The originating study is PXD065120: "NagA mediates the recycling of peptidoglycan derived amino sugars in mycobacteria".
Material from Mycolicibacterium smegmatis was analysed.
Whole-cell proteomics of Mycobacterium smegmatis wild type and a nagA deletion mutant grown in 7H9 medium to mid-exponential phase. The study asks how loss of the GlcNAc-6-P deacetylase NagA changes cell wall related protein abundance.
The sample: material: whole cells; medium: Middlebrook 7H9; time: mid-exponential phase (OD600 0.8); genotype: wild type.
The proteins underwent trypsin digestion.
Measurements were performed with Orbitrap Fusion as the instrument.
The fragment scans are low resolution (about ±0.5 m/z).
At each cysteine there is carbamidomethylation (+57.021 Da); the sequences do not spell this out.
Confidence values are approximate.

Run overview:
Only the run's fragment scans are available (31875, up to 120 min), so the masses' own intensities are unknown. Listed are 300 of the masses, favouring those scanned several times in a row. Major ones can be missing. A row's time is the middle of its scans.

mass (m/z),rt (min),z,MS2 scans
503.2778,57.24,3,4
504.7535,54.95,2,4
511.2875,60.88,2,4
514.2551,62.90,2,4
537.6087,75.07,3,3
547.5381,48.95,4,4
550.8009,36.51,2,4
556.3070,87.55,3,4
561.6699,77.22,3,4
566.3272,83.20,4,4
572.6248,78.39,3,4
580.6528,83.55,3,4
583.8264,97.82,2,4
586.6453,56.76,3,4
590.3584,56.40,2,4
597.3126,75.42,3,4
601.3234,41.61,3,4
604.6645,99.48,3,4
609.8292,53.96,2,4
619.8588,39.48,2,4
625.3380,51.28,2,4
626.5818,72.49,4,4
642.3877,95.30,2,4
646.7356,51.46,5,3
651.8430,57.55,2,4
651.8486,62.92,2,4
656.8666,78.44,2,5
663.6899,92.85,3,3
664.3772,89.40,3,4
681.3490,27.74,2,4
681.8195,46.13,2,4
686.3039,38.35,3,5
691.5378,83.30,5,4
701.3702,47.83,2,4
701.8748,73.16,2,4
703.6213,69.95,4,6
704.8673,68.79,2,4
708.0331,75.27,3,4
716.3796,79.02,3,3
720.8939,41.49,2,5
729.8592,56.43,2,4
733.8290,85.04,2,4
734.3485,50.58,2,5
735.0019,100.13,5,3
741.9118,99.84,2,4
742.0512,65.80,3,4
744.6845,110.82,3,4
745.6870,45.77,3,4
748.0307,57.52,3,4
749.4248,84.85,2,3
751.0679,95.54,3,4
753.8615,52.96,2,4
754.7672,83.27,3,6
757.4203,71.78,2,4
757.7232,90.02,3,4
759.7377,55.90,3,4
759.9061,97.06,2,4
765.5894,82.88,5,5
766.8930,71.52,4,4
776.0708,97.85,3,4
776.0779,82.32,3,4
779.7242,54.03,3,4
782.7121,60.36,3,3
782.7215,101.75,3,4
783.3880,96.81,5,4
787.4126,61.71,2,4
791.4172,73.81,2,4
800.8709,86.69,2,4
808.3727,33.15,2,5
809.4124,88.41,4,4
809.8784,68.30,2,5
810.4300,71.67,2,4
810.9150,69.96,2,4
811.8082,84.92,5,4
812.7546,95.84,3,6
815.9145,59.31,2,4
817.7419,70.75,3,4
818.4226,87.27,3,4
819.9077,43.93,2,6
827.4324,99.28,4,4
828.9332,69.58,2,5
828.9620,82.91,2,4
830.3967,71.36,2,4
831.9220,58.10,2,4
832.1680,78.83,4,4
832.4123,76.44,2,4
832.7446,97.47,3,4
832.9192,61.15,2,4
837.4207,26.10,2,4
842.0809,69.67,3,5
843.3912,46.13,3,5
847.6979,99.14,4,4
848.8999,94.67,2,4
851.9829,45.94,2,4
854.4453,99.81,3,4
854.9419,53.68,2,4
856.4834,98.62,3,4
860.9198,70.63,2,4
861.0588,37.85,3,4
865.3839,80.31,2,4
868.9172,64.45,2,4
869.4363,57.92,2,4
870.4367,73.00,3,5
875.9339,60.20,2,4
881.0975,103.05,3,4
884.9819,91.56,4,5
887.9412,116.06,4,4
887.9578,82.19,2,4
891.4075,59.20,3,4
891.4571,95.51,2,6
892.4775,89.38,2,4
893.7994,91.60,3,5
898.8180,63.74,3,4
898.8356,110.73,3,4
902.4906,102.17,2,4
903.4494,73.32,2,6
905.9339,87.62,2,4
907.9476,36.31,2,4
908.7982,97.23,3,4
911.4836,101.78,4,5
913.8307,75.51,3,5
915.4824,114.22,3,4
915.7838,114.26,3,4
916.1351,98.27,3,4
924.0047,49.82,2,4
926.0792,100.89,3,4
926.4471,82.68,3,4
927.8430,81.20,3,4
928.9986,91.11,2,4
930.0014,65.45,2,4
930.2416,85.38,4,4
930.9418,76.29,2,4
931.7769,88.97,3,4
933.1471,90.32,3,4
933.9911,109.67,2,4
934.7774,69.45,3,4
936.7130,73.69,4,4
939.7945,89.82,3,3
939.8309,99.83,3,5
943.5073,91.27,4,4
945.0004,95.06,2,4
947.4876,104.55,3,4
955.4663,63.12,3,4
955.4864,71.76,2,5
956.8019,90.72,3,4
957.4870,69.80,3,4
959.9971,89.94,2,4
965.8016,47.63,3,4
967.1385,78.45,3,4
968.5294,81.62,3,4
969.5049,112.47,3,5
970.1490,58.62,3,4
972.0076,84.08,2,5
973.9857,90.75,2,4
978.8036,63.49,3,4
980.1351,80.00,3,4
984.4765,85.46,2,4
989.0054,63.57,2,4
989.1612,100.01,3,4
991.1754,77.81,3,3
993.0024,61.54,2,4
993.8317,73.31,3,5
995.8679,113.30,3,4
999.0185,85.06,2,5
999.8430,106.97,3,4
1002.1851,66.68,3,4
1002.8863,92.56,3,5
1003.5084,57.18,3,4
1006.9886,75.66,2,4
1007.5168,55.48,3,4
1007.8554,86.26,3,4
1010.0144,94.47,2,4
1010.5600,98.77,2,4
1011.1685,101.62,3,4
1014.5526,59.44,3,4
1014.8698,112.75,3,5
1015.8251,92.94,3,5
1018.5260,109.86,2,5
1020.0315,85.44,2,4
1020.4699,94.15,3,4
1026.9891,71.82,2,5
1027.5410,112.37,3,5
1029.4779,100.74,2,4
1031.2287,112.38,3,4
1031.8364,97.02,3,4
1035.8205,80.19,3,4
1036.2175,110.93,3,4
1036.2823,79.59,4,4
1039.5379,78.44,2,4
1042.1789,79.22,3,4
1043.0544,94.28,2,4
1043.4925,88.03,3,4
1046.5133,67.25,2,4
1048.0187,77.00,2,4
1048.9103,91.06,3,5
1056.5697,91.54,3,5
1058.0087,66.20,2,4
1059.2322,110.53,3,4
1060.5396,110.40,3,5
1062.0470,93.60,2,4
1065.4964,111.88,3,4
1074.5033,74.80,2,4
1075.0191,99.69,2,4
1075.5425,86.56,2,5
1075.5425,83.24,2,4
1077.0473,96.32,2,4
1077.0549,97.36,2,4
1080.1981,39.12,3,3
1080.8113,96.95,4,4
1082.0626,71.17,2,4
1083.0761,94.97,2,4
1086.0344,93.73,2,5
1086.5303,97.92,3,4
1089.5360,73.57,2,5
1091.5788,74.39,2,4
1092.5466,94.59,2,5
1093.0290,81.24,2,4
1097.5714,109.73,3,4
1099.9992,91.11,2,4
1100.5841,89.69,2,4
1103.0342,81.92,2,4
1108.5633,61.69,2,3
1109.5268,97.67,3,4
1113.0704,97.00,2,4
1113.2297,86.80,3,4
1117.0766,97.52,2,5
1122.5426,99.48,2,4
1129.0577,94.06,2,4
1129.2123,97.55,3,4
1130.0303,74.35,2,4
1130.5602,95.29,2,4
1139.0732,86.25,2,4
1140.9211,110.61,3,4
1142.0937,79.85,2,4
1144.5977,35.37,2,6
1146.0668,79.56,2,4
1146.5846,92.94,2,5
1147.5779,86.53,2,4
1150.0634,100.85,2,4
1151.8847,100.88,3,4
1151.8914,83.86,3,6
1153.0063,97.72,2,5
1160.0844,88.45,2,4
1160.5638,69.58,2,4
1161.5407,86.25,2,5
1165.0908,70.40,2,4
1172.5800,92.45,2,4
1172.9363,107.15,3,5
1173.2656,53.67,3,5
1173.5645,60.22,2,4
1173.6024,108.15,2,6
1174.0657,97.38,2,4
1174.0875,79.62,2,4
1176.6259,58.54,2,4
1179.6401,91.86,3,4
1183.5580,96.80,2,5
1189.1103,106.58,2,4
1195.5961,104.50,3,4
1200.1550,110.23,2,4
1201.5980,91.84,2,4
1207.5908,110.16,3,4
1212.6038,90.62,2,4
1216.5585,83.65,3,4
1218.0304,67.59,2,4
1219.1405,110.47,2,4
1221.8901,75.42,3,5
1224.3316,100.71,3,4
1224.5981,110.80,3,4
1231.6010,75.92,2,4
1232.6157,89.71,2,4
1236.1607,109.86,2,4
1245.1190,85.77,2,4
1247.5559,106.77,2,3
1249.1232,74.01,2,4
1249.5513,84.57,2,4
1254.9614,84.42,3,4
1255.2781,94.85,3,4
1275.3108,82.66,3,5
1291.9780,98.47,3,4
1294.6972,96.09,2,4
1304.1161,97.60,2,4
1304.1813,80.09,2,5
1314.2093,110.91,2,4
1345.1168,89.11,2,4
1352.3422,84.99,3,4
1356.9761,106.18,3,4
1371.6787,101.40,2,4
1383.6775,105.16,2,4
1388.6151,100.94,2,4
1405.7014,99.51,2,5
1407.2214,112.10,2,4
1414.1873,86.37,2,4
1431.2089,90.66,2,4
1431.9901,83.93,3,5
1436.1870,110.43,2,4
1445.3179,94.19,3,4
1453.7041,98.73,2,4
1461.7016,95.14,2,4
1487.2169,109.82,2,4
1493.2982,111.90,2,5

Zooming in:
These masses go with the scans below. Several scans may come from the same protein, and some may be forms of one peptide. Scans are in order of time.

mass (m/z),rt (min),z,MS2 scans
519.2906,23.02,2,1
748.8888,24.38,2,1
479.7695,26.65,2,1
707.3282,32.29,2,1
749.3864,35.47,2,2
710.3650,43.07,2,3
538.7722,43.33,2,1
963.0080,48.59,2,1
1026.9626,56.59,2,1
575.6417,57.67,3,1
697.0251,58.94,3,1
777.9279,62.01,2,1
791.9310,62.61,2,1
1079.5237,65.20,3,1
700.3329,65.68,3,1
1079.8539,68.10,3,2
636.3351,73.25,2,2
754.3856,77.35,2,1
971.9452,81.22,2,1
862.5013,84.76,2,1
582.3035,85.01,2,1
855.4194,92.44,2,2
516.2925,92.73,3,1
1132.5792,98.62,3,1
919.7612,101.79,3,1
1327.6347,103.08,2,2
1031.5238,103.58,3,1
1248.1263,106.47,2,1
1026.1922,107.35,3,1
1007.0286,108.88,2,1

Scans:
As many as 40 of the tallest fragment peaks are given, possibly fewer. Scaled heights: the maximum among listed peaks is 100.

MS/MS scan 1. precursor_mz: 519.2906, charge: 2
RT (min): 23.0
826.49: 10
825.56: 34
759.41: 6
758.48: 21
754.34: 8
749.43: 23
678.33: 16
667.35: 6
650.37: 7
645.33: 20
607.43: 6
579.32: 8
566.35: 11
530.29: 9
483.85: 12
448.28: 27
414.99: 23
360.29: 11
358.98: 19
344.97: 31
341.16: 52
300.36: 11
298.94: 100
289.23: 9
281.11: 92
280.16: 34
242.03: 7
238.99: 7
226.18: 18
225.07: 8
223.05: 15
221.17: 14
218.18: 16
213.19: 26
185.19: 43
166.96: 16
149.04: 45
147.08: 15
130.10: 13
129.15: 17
Peak identities: 147.08 is y1; 218.18 is y2; 289.23 is y3; 360.29 is y4; 530.29 is y6; 645.33 is y7; 758.48 is y8; 448.28 is y9(2+); 483.85 is y10(2+); 280.16 is b3; 579.32 is b6; 678.33 is b7; 749.43 is b8; 129.15 is y1-H2O; 650.37 is a7; 759.41 is y8 isotope
Best candidate: AAHLDAVAAAK [almost certain, 99%]
From: Pyridoxamine 5'-phosphate oxidase family protein (MSMEG_6519, A0R6E4)

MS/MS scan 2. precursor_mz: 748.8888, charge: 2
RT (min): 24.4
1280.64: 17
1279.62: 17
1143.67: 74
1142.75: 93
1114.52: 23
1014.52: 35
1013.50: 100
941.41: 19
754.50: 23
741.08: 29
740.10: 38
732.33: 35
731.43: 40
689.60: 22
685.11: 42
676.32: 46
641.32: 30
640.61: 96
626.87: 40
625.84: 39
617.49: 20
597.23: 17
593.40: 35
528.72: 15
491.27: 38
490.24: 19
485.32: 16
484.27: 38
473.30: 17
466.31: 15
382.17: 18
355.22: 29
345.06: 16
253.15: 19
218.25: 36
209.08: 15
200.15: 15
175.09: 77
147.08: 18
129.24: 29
Peak identities: 147.08 is y1; 218.25 is y2; 355.22 is y3; 484.27 is y4; 754.50 is b6; 1013.50 is b9; 1142.75 is b10; 1279.62 is b11; 640.61 is b11(2+); 129.24 is y1-H2O; 200.15 is y2-H2O; 466.31 is y4-H2O; 253.15 is b2-NH3; 382.17 is b3-NH3; 740.10 is parent-H2O(2+); 485.32 is y4 isotope; 1014.52 is b9 isotope; 1143.67 is b10 isotope; 1280.64 is b11 isotope
Best candidate: LRELIESGDEHAK [almost certain, 99%]
From: Acetate kinase (ackA, A0QQK1)

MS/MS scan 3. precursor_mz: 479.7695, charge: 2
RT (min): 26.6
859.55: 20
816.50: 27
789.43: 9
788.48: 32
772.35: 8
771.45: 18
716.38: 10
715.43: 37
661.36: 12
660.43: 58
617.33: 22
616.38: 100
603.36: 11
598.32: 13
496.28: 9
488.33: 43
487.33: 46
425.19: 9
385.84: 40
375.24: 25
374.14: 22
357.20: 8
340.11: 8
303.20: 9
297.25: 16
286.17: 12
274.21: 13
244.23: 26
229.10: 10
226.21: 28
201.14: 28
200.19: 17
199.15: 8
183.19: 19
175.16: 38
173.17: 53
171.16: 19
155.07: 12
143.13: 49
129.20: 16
Peak identities: 175.16 is y1; 303.20 is y2; 374.14 is y3; 487.33 is y4; 616.38 is y5; 715.43 is y6; 816.50 is y7; 143.13 is b2; 286.17 is y2-NH3; 357.20 is y3-NH3; 598.32 is y5-H2O; 226.21 is b3-H2O; 244.23 is b3 or y4(2+); 617.33 is y5 isotope; 716.38 is y6 isotope
Best candidate: AATVELAQR [almost certain, 99%]
From: Pyridoxamine 5'-phosphate oxidase family protein (MSMEG_6519, A0R6E4)

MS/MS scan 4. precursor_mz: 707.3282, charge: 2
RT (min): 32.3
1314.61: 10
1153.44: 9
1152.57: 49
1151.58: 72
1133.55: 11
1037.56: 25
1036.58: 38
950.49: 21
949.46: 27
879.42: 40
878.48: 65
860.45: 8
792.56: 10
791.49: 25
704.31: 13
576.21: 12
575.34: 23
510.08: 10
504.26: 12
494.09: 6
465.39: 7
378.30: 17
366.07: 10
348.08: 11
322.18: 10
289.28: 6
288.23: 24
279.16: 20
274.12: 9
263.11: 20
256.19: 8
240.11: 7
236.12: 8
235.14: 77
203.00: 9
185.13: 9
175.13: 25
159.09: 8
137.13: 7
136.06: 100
Peak identities: 175.13 is y1; 288.23 is y2; 504.26 is y4; 575.34 is y5; 704.31 is y6; 791.49 is y7; 878.48 is y8; 949.46 is y9; 1036.58 is y10; 1151.58 is y11; 1314.61 is y12; 263.11 is b2; 378.30 is b3; 465.39 is b4; 860.45 is y8-H2O; 1133.55 is y11-H2O; 235.14 is a2; 136.06 is immonium Y; 792.56 is y7 isotope; 879.42 is y8 isotope; 950.49 is y9 isotope; 1037.56 is y10 isotope; 1152.57 is y11 isotope
Best candidate: VYDSASSEASELR [almost certain, 99%]
From: Uncharacterized protein (MSMEI_6244, I7FMW9)

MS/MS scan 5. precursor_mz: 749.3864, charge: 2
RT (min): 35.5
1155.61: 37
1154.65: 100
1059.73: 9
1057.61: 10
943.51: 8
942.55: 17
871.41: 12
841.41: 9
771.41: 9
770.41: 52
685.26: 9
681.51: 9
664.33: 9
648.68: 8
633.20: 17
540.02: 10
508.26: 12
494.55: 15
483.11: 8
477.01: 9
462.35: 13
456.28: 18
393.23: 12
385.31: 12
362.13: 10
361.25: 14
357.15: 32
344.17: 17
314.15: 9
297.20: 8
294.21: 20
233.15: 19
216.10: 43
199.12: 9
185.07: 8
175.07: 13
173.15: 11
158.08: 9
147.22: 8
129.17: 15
Peak identities: 175.07 is y1; 361.25 is y3; 770.41 is y7; 871.41 is y8; 942.55 is y9; 1057.61 is y10; 1154.65 is y11; 216.10 is b2; 344.17 is b3; 158.08 is y1-NH3; 456.28 is y4-H2O; 199.12 is b2-NH3; 771.41 is y7 isotope; 943.51 is y9 isotope; 1155.61 is y11 isotope
Best candidate: SQQPDATPAQIVSR [almost certain, 99%]
From: EcsC protein family protein (MSMEG_5048, A0R2B0)

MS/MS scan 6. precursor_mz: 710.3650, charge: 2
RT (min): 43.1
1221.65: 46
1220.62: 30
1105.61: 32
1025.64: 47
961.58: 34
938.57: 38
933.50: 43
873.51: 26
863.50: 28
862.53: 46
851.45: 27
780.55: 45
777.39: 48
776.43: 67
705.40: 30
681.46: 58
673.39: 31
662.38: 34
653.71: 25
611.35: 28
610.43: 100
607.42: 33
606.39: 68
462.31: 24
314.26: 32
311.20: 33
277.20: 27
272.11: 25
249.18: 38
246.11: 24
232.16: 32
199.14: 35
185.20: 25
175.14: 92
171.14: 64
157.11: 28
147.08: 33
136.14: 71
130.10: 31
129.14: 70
Peak identities: 175.14 is y1; 246.11 is y2; 610.43 is y6; 681.46 is y7; 780.55 is y8; 851.45 is y9; 938.57 is y10; 1025.64 is y11; 232.16 is b3; 157.11 is y1-H2O; 136.14 is immonium Y; 611.35 is y6 isotope
Best candidate: GSSYSSAVAPGLPAR [almost certain, 99%]
From: Immunogenic protein MPB64/MPT64 (MSMEG_1051, A0QRB0)

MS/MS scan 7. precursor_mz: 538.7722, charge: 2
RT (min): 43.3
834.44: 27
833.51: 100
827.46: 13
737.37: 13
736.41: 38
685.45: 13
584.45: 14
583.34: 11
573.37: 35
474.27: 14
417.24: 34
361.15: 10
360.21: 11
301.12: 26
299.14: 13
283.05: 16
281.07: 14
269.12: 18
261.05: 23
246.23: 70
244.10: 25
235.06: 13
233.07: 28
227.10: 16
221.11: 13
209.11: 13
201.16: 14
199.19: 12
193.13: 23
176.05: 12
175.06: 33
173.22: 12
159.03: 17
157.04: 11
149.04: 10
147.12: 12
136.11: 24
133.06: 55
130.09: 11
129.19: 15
Peak identities: 175.06 is y1; 246.23 is y2; 361.15 is y3; 474.27 is y4; 573.37 is y5; 736.41 is y6; 833.51 is y7; 417.24 is y7(2+); 244.10 is b2; 157.04 is y1-H2O; 227.10 is b2-NH3; 136.11 is immonium Y; 737.37 is y6 isotope; 834.44 is y7 isotope
Best candidate: DQPYVLDAR [almost certain, 99%]
From: Immunogenic protein MPB64/MPT64 (MSMEG_1051, A0QRB0)

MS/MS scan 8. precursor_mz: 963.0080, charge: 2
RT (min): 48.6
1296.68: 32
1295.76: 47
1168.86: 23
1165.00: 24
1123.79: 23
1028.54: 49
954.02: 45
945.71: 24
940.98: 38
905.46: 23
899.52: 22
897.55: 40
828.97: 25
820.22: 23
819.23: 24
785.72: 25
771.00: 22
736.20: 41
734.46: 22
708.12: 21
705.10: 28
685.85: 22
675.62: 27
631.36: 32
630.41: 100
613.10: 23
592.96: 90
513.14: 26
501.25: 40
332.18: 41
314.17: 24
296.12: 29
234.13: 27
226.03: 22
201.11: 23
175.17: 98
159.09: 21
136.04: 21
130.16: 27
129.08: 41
Peak identities: 175.17 is y1; 501.25 is y5; 630.41 is y6; 1028.54 is y10; 592.96 is y11(2+); 771.00 is y15(2+); 201.11 is b2; 314.17 is b3; 897.55 is b9; 1123.79 is b11; 1295.76 is b13; 296.12 is b3-H2O; 954.02 is parent-H2O(2+); 631.36 is y6 isotope; 1296.68 is b13 isotope
Best candidate: VTLAGVAERPEGDELAAAR [almost certain, 99%]
From: Pyridoxamine 5'-phosphate oxidase family protein (MSMEG_6519, A0R6E4)

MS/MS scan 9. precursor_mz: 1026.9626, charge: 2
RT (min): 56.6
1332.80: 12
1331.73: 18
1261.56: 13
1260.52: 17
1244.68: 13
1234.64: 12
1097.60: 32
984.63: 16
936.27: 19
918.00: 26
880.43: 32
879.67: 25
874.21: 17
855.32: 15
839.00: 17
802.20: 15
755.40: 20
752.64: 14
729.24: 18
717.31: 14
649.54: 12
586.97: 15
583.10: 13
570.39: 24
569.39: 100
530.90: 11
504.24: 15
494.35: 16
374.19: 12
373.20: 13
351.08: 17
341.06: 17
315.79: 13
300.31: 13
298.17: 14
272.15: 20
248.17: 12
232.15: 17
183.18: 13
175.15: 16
Peak identities: 175.15 is y1; 272.15 is y2; 373.20 is y3; 569.39 is y5; 755.40 is y7; 1097.60 is y11; 1260.52 is y12; 1331.73 is y13; 570.39 is y5 isotope; 1261.56 is y12 isotope; 1332.80 is y13 isotope
Best candidate: MDSTTGEAYAAAEADPVTPR [highly likely, 90%]
From: Pyridoxamine 5'-phosphate oxidase family protein (MSMEG_6519, A0R6E4)

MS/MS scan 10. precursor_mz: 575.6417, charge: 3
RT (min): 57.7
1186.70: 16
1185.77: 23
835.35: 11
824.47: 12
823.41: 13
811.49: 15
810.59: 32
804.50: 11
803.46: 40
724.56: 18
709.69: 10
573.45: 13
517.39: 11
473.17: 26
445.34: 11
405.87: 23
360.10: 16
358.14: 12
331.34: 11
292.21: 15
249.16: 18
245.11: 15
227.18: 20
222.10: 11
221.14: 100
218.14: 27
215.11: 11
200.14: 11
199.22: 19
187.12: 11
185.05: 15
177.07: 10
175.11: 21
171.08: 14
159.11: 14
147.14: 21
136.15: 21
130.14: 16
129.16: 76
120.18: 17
Peak identities: 147.14 is y1; 218.14 is y2; 331.34 is y3; 573.45 is y5; 803.46 is y7; 1185.77 is y11; 249.16 is b2; 823.41 is b7; 129.16 is y1-H2O; 221.14 is a2; 120.18 is immonium F; 136.15 is immonium Y; 804.50 is y7 isotope; 1186.70 is y11 isotope
Best candidate: TFYKPSVVDDELIAK [almost certain, 99%]
From: Acetate kinase (ackA, A0QQK1)

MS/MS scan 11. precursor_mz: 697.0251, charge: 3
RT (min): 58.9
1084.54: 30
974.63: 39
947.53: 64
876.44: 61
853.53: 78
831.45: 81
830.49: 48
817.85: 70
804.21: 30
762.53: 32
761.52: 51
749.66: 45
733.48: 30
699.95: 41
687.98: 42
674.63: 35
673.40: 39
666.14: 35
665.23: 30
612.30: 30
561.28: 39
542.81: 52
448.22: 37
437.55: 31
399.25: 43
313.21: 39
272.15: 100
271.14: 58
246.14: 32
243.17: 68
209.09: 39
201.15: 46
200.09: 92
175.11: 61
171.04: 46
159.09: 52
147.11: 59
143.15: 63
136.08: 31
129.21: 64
Peak identities: 175.11 is y1; 246.14 is y2; 448.22 is y4; 561.28 is y5; 761.52 is y7; 876.44 is y8; 947.53 is y9; 1084.54 is y10; 542.81 is y10(2+); 749.66 is y14(2+); 817.85 is y15(2+); 853.53 is y16(2+); 673.40 is y20(3+); 143.15 is b2; 200.09 is b3; 271.14 is b4; 665.23 is b14(2+); 762.53 is y7 isotope
Best candidate: AAGAIAHLNADHADSLLAMAR [almost certain, 99%]
From: Pyridoxamine 5'-phosphate oxidase family protein (MSMEG_6519, A0R6E4)

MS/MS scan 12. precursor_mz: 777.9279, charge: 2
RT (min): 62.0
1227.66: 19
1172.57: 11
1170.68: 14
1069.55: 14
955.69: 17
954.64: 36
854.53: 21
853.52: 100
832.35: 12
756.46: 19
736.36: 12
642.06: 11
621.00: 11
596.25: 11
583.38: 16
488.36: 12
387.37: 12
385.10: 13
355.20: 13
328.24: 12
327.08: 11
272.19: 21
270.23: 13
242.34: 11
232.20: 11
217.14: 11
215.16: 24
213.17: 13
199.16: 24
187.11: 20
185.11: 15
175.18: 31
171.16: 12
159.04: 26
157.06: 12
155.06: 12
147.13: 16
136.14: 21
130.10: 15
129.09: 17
Peak identities: 175.18 is y1; 272.19 is y2; 756.46 is y8; 853.52 is y9; 954.64 is y10; 1069.55 is y11; 1170.68 is y12; 1227.66 is y13; 215.16 is b2; 328.24 is b3; 157.06 is y1-H2O; 583.38 is b6-H2O; 187.11 is a2; 854.53 is y9 isotope; 955.69 is y10 isotope
Best candidate: LTLGTDTPGGTGVIPR [almost certain, 99%]
From: Amidohydrolase (MSMEI_2404, I7G044)

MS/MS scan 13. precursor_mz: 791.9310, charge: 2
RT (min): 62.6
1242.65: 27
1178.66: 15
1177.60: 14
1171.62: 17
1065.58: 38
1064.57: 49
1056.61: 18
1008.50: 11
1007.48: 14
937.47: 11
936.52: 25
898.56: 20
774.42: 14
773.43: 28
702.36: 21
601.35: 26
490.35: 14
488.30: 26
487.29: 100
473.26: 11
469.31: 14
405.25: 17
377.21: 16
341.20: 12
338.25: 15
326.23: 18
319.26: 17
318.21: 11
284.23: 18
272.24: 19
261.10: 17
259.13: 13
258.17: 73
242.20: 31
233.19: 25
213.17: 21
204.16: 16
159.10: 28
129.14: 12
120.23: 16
Peak identities: 272.24 is y2; 898.56 is y9; 1056.61 is y11; 1171.62 is y12; 1242.65 is y13; 129.14 is b2; 242.20 is b3; 341.20 is b4
Best candidate: GALVADSAGALQASVPR [highly likely, 90%]
From: Immunogenic protein MPB64/MPT64 (MSMEG_1051, A0QRB0)

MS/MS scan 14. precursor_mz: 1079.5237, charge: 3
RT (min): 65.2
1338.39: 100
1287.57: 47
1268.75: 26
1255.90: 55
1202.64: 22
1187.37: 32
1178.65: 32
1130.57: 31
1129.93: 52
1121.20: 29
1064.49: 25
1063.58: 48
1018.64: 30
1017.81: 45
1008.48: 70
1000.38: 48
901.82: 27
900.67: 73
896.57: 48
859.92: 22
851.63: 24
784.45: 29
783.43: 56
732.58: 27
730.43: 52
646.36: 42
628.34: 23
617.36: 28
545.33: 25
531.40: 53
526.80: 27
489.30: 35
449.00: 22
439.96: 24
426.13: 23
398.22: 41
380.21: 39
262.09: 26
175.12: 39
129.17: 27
Peak identities: 175.12 is y1; 262.09 is y2; 531.40 is y5; 646.36 is y6; 783.43 is y7; 896.57 is y8; 449.00 is y8(2+); 526.80 is y10(2+); 1129.93 is y24(2+); 1187.37 is y25(2+); 628.34 is y6-H2O; 398.22 is b5-H2O; 545.33 is b6-H2O; 1008.48 is y21(2+) or a11; 784.45 is y7 isotope
Best candidate: EAGGTFTSIDGADGPHGGSALATNGVLHDAVVSR [highly likely, 90%]
From: Histidinol-phosphatase (MSMEG_2083, A0QU56)

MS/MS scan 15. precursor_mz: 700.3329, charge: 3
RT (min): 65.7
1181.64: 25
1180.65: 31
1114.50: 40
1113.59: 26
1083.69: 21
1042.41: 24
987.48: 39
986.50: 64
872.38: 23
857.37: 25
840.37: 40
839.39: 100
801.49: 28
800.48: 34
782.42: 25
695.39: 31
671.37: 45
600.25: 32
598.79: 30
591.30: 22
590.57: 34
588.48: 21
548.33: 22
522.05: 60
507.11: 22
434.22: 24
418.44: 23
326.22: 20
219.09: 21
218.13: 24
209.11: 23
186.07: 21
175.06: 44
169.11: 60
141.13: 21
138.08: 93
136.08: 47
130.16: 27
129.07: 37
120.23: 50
Peak identities: 175.06 is y1; 434.22 is y4; 548.33 is y5; 695.39 is y6; 782.42 is y7; 839.39 is y8; 986.50 is y9; 1114.50 is y11; 600.25 is b4; 671.37 is b5; 800.48 is b6; 857.37 is b7; 1042.41 is b9; 522.05 is b9(2+); 1113.59 is b10; 326.22 is b2-NH3; 129.07 is a1; 120.23 is immonium F; 840.37 is y8 isotope; 987.48 is y9 isotope
Best candidate: RWWAAEGQGAFGSFNGTTR [almost certain, 99%]
From: Histidinol-phosphatase (MSMEG_2083, A0QU56)

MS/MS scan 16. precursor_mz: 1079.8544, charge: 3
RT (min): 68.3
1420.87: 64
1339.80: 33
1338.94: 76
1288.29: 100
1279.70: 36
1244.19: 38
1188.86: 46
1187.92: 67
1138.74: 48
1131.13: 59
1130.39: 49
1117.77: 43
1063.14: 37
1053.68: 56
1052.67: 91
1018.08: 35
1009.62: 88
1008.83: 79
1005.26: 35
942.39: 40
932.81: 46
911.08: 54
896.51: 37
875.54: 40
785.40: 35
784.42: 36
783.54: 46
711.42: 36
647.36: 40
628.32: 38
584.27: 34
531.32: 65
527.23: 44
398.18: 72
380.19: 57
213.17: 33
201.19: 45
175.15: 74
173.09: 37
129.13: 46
Against scan 14, this peptide measures about 0.99 Da heavier. The peaks in common include scan 14's y1, y5, y7, y8 and y24(2+).
Peak identities: 175.15 is y1; 531.32 is y5; 783.54 is y7; 896.51 is y8; 1052.67 is y10; 1339.80 is y13; 1008.83 is y21(2+); 711.42 is y22(3+); 1130.39 is y24(2+); 1187.92 is y25(2+); 1244.19 is y26(2+); 201.19 is b2; 1279.70 is b14; 173.09 is a2; 1053.68 is y10 isotope
Best candidate: EAGGTFTSIDGADGPHGGSALATN(deam)GVLHDAVVSR [highly likely, 85%]
From: Histidinol-phosphatase (MSMEG_2083, A0QU56)

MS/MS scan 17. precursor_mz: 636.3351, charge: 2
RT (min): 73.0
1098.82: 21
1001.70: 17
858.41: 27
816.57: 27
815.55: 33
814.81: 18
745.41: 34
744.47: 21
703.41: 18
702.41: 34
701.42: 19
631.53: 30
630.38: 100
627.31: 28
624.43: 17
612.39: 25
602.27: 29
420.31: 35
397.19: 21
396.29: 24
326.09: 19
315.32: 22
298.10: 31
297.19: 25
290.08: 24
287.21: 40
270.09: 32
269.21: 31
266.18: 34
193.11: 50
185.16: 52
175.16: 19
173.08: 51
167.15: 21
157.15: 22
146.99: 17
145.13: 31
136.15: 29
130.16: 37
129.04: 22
Peak identities: 146.99 is y1; 420.31 is y4; 630.38 is y6; 745.41 is y7; 858.41 is y8; 315.32 is b2; 129.04 is y1-H2O; 612.39 is y6-H2O; 297.19 is b2-H2O; 298.10 is b2-NH3; 396.29 is b3-H2O; 624.43 is b5-H2O; 287.21 is a2; 627.31 is parent-H2O(2+); 631.53 is y6 isotope
Best candidate: QWVIDPIDGTK [almost certain, 99%]
From: Histidinol-phosphatase (MSMEG_2083, A0QU56)

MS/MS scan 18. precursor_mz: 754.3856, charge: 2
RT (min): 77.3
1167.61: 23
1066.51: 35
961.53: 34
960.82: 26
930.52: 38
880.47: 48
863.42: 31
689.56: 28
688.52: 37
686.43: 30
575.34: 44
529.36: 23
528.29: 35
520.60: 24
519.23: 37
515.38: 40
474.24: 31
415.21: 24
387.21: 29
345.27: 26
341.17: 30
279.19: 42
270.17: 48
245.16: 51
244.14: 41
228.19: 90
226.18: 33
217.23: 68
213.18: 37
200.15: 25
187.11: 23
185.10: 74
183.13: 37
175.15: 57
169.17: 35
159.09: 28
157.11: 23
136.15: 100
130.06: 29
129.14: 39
Peak identities: 519.23 is y4; 880.47 is y7; 1066.51 is y9; 1167.61 is y10; 228.19 is b2; 341.17 is b3; 129.14 is y1-H2O; 387.21 is y3-NH3; 200.15 is a2
Best candidate: INLTSVFVDDQEK [almost certain, 99%]
From: Glyoxalase/bleomycin resistance protein/dioxygenase (MSMEI_5528, I7FSY6)

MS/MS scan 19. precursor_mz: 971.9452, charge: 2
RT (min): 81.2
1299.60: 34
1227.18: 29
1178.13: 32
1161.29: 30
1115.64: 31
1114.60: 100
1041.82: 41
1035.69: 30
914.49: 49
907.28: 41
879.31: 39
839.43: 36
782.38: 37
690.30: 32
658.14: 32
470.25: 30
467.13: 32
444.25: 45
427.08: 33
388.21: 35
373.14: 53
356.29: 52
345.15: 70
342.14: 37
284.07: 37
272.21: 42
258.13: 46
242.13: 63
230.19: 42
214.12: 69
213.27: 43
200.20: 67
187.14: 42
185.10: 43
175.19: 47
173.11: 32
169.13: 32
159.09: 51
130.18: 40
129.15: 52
Against scan 15, this peptide measures about 156.10 Da lighter. Shared peaks include that scan's y1, y7, y8 and y11. Moved by the same mass: that scan's b4 to 444.25 (b3 here).
Peak identities: 175.19 is y1; 782.38 is y7; 839.43 is y8; 1114.60 is y11; 1299.60 is y13; 373.14 is b2; 444.25 is b3; 345.15 is a2; 1115.64 is y11 isotope
Best candidate: WWAAEGQGAFGSFNGTTR [highly likely, 90%]
From: Histidinol-phosphatase (MSMEG_2083, A0QU56)

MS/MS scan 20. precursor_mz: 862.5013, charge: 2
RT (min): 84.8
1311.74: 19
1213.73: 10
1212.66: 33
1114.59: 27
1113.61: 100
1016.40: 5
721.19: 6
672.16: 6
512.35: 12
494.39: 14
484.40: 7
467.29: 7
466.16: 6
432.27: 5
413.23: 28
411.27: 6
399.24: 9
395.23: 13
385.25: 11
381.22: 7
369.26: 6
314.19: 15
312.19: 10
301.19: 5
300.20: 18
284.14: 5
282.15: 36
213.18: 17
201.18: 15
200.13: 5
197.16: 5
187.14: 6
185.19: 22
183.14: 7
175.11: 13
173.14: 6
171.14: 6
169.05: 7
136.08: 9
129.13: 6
Peak identities: 175.11 is y1; 1016.40 is y9; 1113.61 is y10; 1212.66 is y11; 1311.74 is y12; 201.18 is b2; 300.20 is b3; 413.23 is b4; 512.35 is b5; 183.14 is b2-H2O; 282.15 is b3-H2O; 395.23 is b4-H2O; 494.39 is b5-H2O; 173.14 is a2; 385.25 is a4; 484.40 is a5; 1114.59 is y10 isotope; 1213.73 is y11 isotope
Best candidate: VTVLVVPTNEELAIAR [almost certain, 99%]
From: Acetate kinase (ackA, A0QQK1)

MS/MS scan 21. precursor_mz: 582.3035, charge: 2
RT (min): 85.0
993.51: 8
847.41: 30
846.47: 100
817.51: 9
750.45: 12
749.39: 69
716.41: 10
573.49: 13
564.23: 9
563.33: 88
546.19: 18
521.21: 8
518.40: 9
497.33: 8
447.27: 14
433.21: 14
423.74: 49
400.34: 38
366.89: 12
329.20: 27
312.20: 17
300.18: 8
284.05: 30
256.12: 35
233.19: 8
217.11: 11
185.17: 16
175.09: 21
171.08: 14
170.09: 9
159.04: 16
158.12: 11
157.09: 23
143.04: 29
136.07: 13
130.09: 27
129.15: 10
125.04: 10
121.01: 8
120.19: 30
Peak identities: 175.09 is y1; 329.20 is y3; 400.34 is y4; 563.33 is y5; 749.39 is y6; 846.47 is y7; 423.74 is y7(2+); 993.51 is y8; 497.33 is y8(2+); 171.08 is b2; 157.09 is y1-H2O; 312.20 is y3-NH3; 546.19 is y5-NH3; 300.18 is b3-H2O; 817.51 is b7-H2O; 143.04 is a2; 573.49 is parent-H2O(2+); 120.19 is immonium F; 136.07 is immonium Y; 159.04 is immonium W; 564.23 is y5 isotope; 750.45 is y6 isotope; 847.41 is y7 isotope
Best candidate: GIFPWYAPGR [almost certain, 99%]
From: Uncharacterized protein (MSMEI_6244, I7FMW9)

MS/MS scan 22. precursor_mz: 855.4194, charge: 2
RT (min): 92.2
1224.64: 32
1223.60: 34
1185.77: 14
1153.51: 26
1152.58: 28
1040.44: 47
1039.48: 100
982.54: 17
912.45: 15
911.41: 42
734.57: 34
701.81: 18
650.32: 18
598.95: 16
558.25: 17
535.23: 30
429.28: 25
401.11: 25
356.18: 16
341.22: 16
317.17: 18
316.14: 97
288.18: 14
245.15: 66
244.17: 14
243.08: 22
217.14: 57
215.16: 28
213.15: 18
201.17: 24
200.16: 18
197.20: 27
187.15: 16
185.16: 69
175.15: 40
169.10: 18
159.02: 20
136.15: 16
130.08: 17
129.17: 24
Peak identities: 175.15 is y1; 288.18 is y2; 535.23 is y4; 650.32 is y5; 911.41 is y7; 982.54 is y8; 1039.48 is y9; 1152.58 is y10; 1223.60 is y11; 734.57 is y13(2+); 243.08 is b2; 558.25 is b5; 215.16 is a2; 912.45 is y7 isotope; 1040.44 is y9 isotope; 1224.64 is y11 isotope
Best candidate: LEPFALGAFNDCSIR [almost certain, 99%]
From: Uncharacterized protein (MSMEI_6244, I7FMW9)

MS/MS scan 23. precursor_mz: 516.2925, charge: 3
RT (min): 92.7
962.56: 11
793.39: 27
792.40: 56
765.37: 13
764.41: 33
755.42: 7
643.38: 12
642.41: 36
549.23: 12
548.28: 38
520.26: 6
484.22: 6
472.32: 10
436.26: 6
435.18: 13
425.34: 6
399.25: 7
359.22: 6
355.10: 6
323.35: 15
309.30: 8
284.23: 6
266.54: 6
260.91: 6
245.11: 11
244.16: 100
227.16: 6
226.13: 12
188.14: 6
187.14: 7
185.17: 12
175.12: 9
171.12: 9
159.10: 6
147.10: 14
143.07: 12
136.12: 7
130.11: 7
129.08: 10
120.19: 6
Peak identities: 147.10 is y1; 244.16 is y2; 359.22 is y3; 472.32 is y4; 642.41 is y6; 755.42 is y7; 435.18 is b3; 548.28 is b4; 323.35 is b5(2+); 792.40 is b6; 962.56 is b8; 129.08 is y1-H2O; 226.13 is y2-H2O; 520.26 is a4; 120.19 is immonium F; 549.23 is b4 isotope; 643.38 is y6 isotope; 793.39 is b6 isotope
Best candidate: YRDLPFIGLLDPK [almost certain, 99%]
From: Hypoxanthine phosphoribosyltransferase (hpt, A0R593)

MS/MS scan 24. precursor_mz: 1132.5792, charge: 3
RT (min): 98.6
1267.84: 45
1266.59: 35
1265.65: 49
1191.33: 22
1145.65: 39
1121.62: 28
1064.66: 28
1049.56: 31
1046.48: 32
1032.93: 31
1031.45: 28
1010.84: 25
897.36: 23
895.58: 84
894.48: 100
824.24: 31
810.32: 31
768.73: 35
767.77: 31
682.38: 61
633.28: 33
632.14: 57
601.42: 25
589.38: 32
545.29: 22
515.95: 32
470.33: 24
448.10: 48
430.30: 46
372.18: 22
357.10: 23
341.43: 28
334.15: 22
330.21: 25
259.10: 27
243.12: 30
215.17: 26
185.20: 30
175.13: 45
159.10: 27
Peak identities: 175.13 is y1; 430.30 is y4; 545.29 is y5; 682.38 is y6; 894.48 is y8; 1064.66 is y10; 1121.62 is y11; 1265.65 is y13; 334.15 is b3; 589.38 is b5; 515.95 is b10(2+); 824.24 is b16(2+); 1266.59 is y13 isotope
Best candidate: YAVVRPASGEFLADGIIEEIGSGAVPDHDAALR [highly likely, 90%]
From: Acetate kinase (ackA, A0QQK1)

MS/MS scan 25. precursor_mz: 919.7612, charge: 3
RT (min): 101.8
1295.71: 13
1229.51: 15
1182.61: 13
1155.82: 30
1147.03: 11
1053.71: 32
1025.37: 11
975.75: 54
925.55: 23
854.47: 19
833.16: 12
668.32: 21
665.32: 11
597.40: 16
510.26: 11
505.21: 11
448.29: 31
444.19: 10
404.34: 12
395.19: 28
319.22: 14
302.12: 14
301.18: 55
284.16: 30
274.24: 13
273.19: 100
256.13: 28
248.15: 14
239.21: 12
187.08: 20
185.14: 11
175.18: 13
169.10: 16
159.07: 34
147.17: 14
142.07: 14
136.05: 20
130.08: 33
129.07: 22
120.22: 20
Peak identities: 147.17 is y1; 248.15 is y2; 395.19 is y3; 510.26 is y4; 597.40 is y5; 668.32 is y6; 854.47 is y8; 925.55 is y9; 1182.61 is y11; 1295.71 is y12; 975.75 is y19(2+); 1025.37 is y20(2+); 1155.82 is y23(2+); 1229.51 is y24(2+); 301.18 is b2; 448.29 is b3; 505.21 is b4; 129.07 is y1-H2O; 130.08 is y1-NH3; 284.16 is b2-NH3; 273.19 is a2; 1053.71 is y21(2+) or y10; 120.22 is immonium F; 159.07 is immonium W
Best candidate: NWFGFGVAGNFAGHLEQAGEASDFTK [almost certain, 99%]
From: Uncharacterized protein (MSMEI_6244, I7FMW9)

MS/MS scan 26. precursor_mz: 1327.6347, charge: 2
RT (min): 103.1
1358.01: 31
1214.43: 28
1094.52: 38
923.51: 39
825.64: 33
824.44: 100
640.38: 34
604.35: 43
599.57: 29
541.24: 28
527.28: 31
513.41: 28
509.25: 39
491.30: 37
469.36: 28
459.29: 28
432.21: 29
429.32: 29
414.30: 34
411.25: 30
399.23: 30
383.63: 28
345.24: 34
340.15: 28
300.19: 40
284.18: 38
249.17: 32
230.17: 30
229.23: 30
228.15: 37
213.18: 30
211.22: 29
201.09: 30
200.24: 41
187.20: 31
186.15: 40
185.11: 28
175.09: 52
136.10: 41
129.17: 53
Peak identities: 175.09 is y1; 491.30 is y4; 604.35 is y5; 824.44 is y7; 923.51 is y8; 640.38 is b5; 211.22 is b2-H2O; 136.10 is immonium Y; 825.64 is y7 isotope
Best candidate: LDYTFSTTYPDQEAVVGYLSQTR [highly likely, 90%]
From: Immunogenic protein MPB64/MPT64 (MSMEG_1051, A0QRB0)

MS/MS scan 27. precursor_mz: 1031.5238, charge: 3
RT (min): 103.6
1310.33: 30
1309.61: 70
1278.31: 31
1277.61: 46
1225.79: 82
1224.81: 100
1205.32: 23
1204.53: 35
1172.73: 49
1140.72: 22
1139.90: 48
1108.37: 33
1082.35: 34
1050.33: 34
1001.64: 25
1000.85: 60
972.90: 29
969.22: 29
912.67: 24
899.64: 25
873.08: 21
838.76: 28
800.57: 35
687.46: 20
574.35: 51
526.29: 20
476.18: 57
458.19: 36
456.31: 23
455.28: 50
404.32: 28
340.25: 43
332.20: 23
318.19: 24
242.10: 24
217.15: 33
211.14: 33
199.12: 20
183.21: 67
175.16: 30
Peak identities: 175.16 is y1; 404.32 is y4; 574.35 is y6; 687.46 is y7; 800.57 is y8; 899.64 is y9; 1224.81 is y12; 526.29 is y16(3+); 838.76 is y17(2+); 1082.35 is y22(2+); 1139.90 is y23(2+); 1204.53 is y24(2+); 1309.61 is y26(2+); 476.18 is b5; 242.10 is b3-H2O; 458.19 is b5-H2O; 1225.79 is y12 isotope
Best candidate: GSDDTPLEDVGALM(ox)VASGHPEVVLIGIGATR [highly likely, 90%]
From: Uncharacterized protein (MSMEI_6244, I7FMW9)

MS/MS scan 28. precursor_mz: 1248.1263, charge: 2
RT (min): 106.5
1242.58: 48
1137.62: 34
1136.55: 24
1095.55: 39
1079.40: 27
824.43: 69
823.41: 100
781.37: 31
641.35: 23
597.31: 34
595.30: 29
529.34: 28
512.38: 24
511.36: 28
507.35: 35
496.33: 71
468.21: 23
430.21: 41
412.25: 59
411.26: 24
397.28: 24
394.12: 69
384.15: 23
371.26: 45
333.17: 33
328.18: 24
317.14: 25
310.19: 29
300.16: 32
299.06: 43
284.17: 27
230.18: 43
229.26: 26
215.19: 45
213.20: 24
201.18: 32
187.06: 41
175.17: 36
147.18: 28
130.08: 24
Peak identities: 147.18 is y1; 310.19 is y2; 496.33 is y3; 597.31 is y4; 823.41 is y6; 1079.40 is y9; 1136.55 is y10; 230.18 is b2; 317.14 is b3; 430.21 is b4; 529.34 is b5; 130.08 is y1-NH3; 213.20 is b2-NH3; 299.06 is b3-H2O; 412.25 is b4-H2O; 511.36 is b5-H2O; 824.43 is y6 isotope
Best candidate: TQSLVLEVFQDVGGAQPETWYK [almost certain, 99%]
From: Immunogenic protein MPB64/MPT64 (MSMEG_1051, A0QRB0)

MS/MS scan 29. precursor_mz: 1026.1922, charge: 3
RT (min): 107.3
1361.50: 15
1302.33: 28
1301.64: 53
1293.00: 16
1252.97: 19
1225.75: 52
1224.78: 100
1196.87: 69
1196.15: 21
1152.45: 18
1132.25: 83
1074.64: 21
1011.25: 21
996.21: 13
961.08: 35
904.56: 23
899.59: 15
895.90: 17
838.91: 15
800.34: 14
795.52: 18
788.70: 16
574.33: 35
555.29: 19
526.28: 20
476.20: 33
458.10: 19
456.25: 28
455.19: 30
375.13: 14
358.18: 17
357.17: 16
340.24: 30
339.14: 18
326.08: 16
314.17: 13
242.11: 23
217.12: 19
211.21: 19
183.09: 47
Relative to scan 27, the neutral mass is about 15.99 Da lighter. Recurring here: scan 27's b5, y6, y8, y9, y12 and y17(2+). Moved by the same mass, divided by the ion's charge: that scan's y26(2+) to 1301.64.
Peak identities: 574.33 is y6; 800.34 is y8; 899.59 is y9; 1224.78 is y12; 838.91 is y17(2+); 996.21 is y20(2+); 1252.97 is y25(2+); 1301.64 is y26(2+); 375.13 is b4; 476.20 is b5; 242.11 is b3-H2O; 357.17 is b4-H2O; 458.10 is b5-H2O; 555.29 is b6-H2O; 1225.75 is y12 isotope
Best candidate: GSDDTPLEDVGALMVASGHPEVVLIGIGATR [highly likely, 90%]
From: Uncharacterized protein (MSMEI_6244, I7FMW9)

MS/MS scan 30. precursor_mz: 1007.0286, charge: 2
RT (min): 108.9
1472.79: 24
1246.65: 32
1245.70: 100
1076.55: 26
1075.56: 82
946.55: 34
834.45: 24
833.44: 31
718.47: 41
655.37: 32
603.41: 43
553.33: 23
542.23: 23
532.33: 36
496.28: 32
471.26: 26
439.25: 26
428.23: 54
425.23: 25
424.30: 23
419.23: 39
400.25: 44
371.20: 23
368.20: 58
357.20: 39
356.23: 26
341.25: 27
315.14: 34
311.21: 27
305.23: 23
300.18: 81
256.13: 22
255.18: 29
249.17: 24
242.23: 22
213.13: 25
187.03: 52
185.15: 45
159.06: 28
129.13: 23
Peak identities: 305.23 is y3; 419.23 is y4; 532.33 is y5; 603.41 is y6; 718.47 is y7; 833.44 is y8; 946.55 is y9; 1075.56 is y10; 1245.70 is y12; 1472.79 is y15; 187.03 is b2; 300.18 is b3; 371.20 is b4; 428.23 is b5; 655.37 is b8; 129.13 is y1-H2O; 159.06 is a2; 400.25 is a5; 1076.55 is y10 isotope; 1246.65 is y12 isotope
Best candidate: DALAGLGGLGIEIDDALNSAK [almost certain, 99%]
From: Acetate kinase (ackA, A0QQK1)

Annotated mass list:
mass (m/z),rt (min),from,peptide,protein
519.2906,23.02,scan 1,AAHLDAVAAAK,Pyridoxamine 5'-phosphate oxidase family protein (A0R6E4)
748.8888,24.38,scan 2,LRELIESGDEHAK,ackA
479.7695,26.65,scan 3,AATVELAQR,Pyridoxamine 5'-phosphate oxidase family protein (A0R6E4)
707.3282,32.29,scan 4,VYDSASSEASELR,Uncharacterized protein (I7FMW9)
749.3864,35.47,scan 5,SQQPDATPAQIVSR,EcsC protein family protein (A0R2B0)
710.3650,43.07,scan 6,GSSYSSAVAPGLPAR,Immunogenic protein MPB64/MPT64 (A0QRB0)
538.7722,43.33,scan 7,DQPYVLDAR,Immunogenic protein MPB64/MPT64 (A0QRB0)
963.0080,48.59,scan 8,VTLAGVAERPEGDELAAAR,Pyridoxamine 5'-phosphate oxidase family protein (A0R6E4)
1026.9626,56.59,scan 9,MDSTTGEAYAAAEADPVTPR,Pyridoxamine 5'-phosphate oxidase family protein (A0R6E4)
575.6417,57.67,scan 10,TFYKPSVVDDELIAK,ackA
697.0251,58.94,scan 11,AAGAIAHLNADHADSLLAMAR,Pyridoxamine 5'-phosphate oxidase family protein (A0R6E4)
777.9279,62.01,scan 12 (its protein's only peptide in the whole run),LTLGTDTPGGTGVIPR,Amidohydrolase (I7G044) (rests on one peptide)
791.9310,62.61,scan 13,GALVADSAGALQASVPR,Immunogenic protein MPB64/MPT64 (A0QRB0)
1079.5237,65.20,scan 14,EAGGTFTSIDGADGPHGGSALATNGVLHDAVVSR,Histidinol-phosphatase (A0QU56)
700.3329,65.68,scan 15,RWWAAEGQGAFGSFNGTTR,Histidinol-phosphatase (A0QU56)
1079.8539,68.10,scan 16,EAGGTFTSIDGADGPHGGSALATN(deam)GVLHDAVVSR,Histidinol-phosphatase (A0QU56)
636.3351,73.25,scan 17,QWVIDPIDGTK,Histidinol-phosphatase (A0QU56)
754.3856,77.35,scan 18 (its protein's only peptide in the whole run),INLTSVFVDDQEK,Glyoxalase/bleomycin resistance protein/dioxygenase (I7FSY6) (rests on one peptide)
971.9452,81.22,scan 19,WWAAEGQGAFGSFNGTTR,Histidinol-phosphatase (A0QU56)
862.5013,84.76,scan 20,VTVLVVPTNEELAIAR,ackA
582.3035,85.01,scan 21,GIFPWYAPGR,Uncharacterized protein (I7FMW9)
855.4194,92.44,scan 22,LEPFALGAFNDCSIR,Uncharacterized protein (I7FMW9)
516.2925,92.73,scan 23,YRDLPFIGLLDPK,hpt
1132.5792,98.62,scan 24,YAVVRPASGEFLADGIIEEIGSGAVPDHDAALR,ackA
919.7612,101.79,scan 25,NWFGFGVAGNFAGHLEQAGEASDFTK,Uncharacterized protein (I7FMW9)
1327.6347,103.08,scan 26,LDYTFSTTYPDQEAVVGYLSQTR,Immunogenic protein MPB64/MPT64 (A0QRB0)
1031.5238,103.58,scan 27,GSDDTPLEDVGALM(ox)VASGHPEVVLIGIGATR,Uncharacterized protein (I7FMW9)
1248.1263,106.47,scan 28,TQSLVLEVFQDVGGAQPETWYK,Immunogenic protein MPB64/MPT64 (A0QRB0)
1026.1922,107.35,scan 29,GSDDTPLEDVGALMVASGHPEVVLIGIGATR,Uncharacterized protein (I7FMW9)
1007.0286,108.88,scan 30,DALAGLGGLGIEIDDALNSAK,ackA

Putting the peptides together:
- Scans 1, 3, 8, 9 and 11: 5 peptides of Pyridoxamine 5'-phosphate oxidase family protein (MSMEG_6519, A0R6E4). These scans cover residues 108-137, 164-204 and 254-262 of its 266 residues.
- Scans 2, 10, 20, 24 and 30: 5 peptides of Acetate kinase (ackA, A0QQK1). These scans cover residues 15-47, 78-92, 266-278, 321-341 and 355-370 of its 376 residues.
- Scans 4, 21, 22, 25, 27 and 29: 5 peptides of Uncharacterized protein (MSMEI_6244, I7FMW9). These scans cover residues 11-36, 46-55, 106-120, 204-234 and 254-266 of its 272 residues.
- Scans 6, 7, 13, 26 and 28: 5 peptides of Immunogenic protein MPB64/MPT64 (MSMEG_1051, A0QRB0). These scans cover residues 54-76, 90-135 and 209-225 of its 233 residues.
- Scans 14, 15, 16, 17 and 19: 4 peptides of Histidinol-phosphatase (MSMEG_2083, A0QU56). These scans cover residues 81-91, 125-143 and 223-256 of its 260 residues.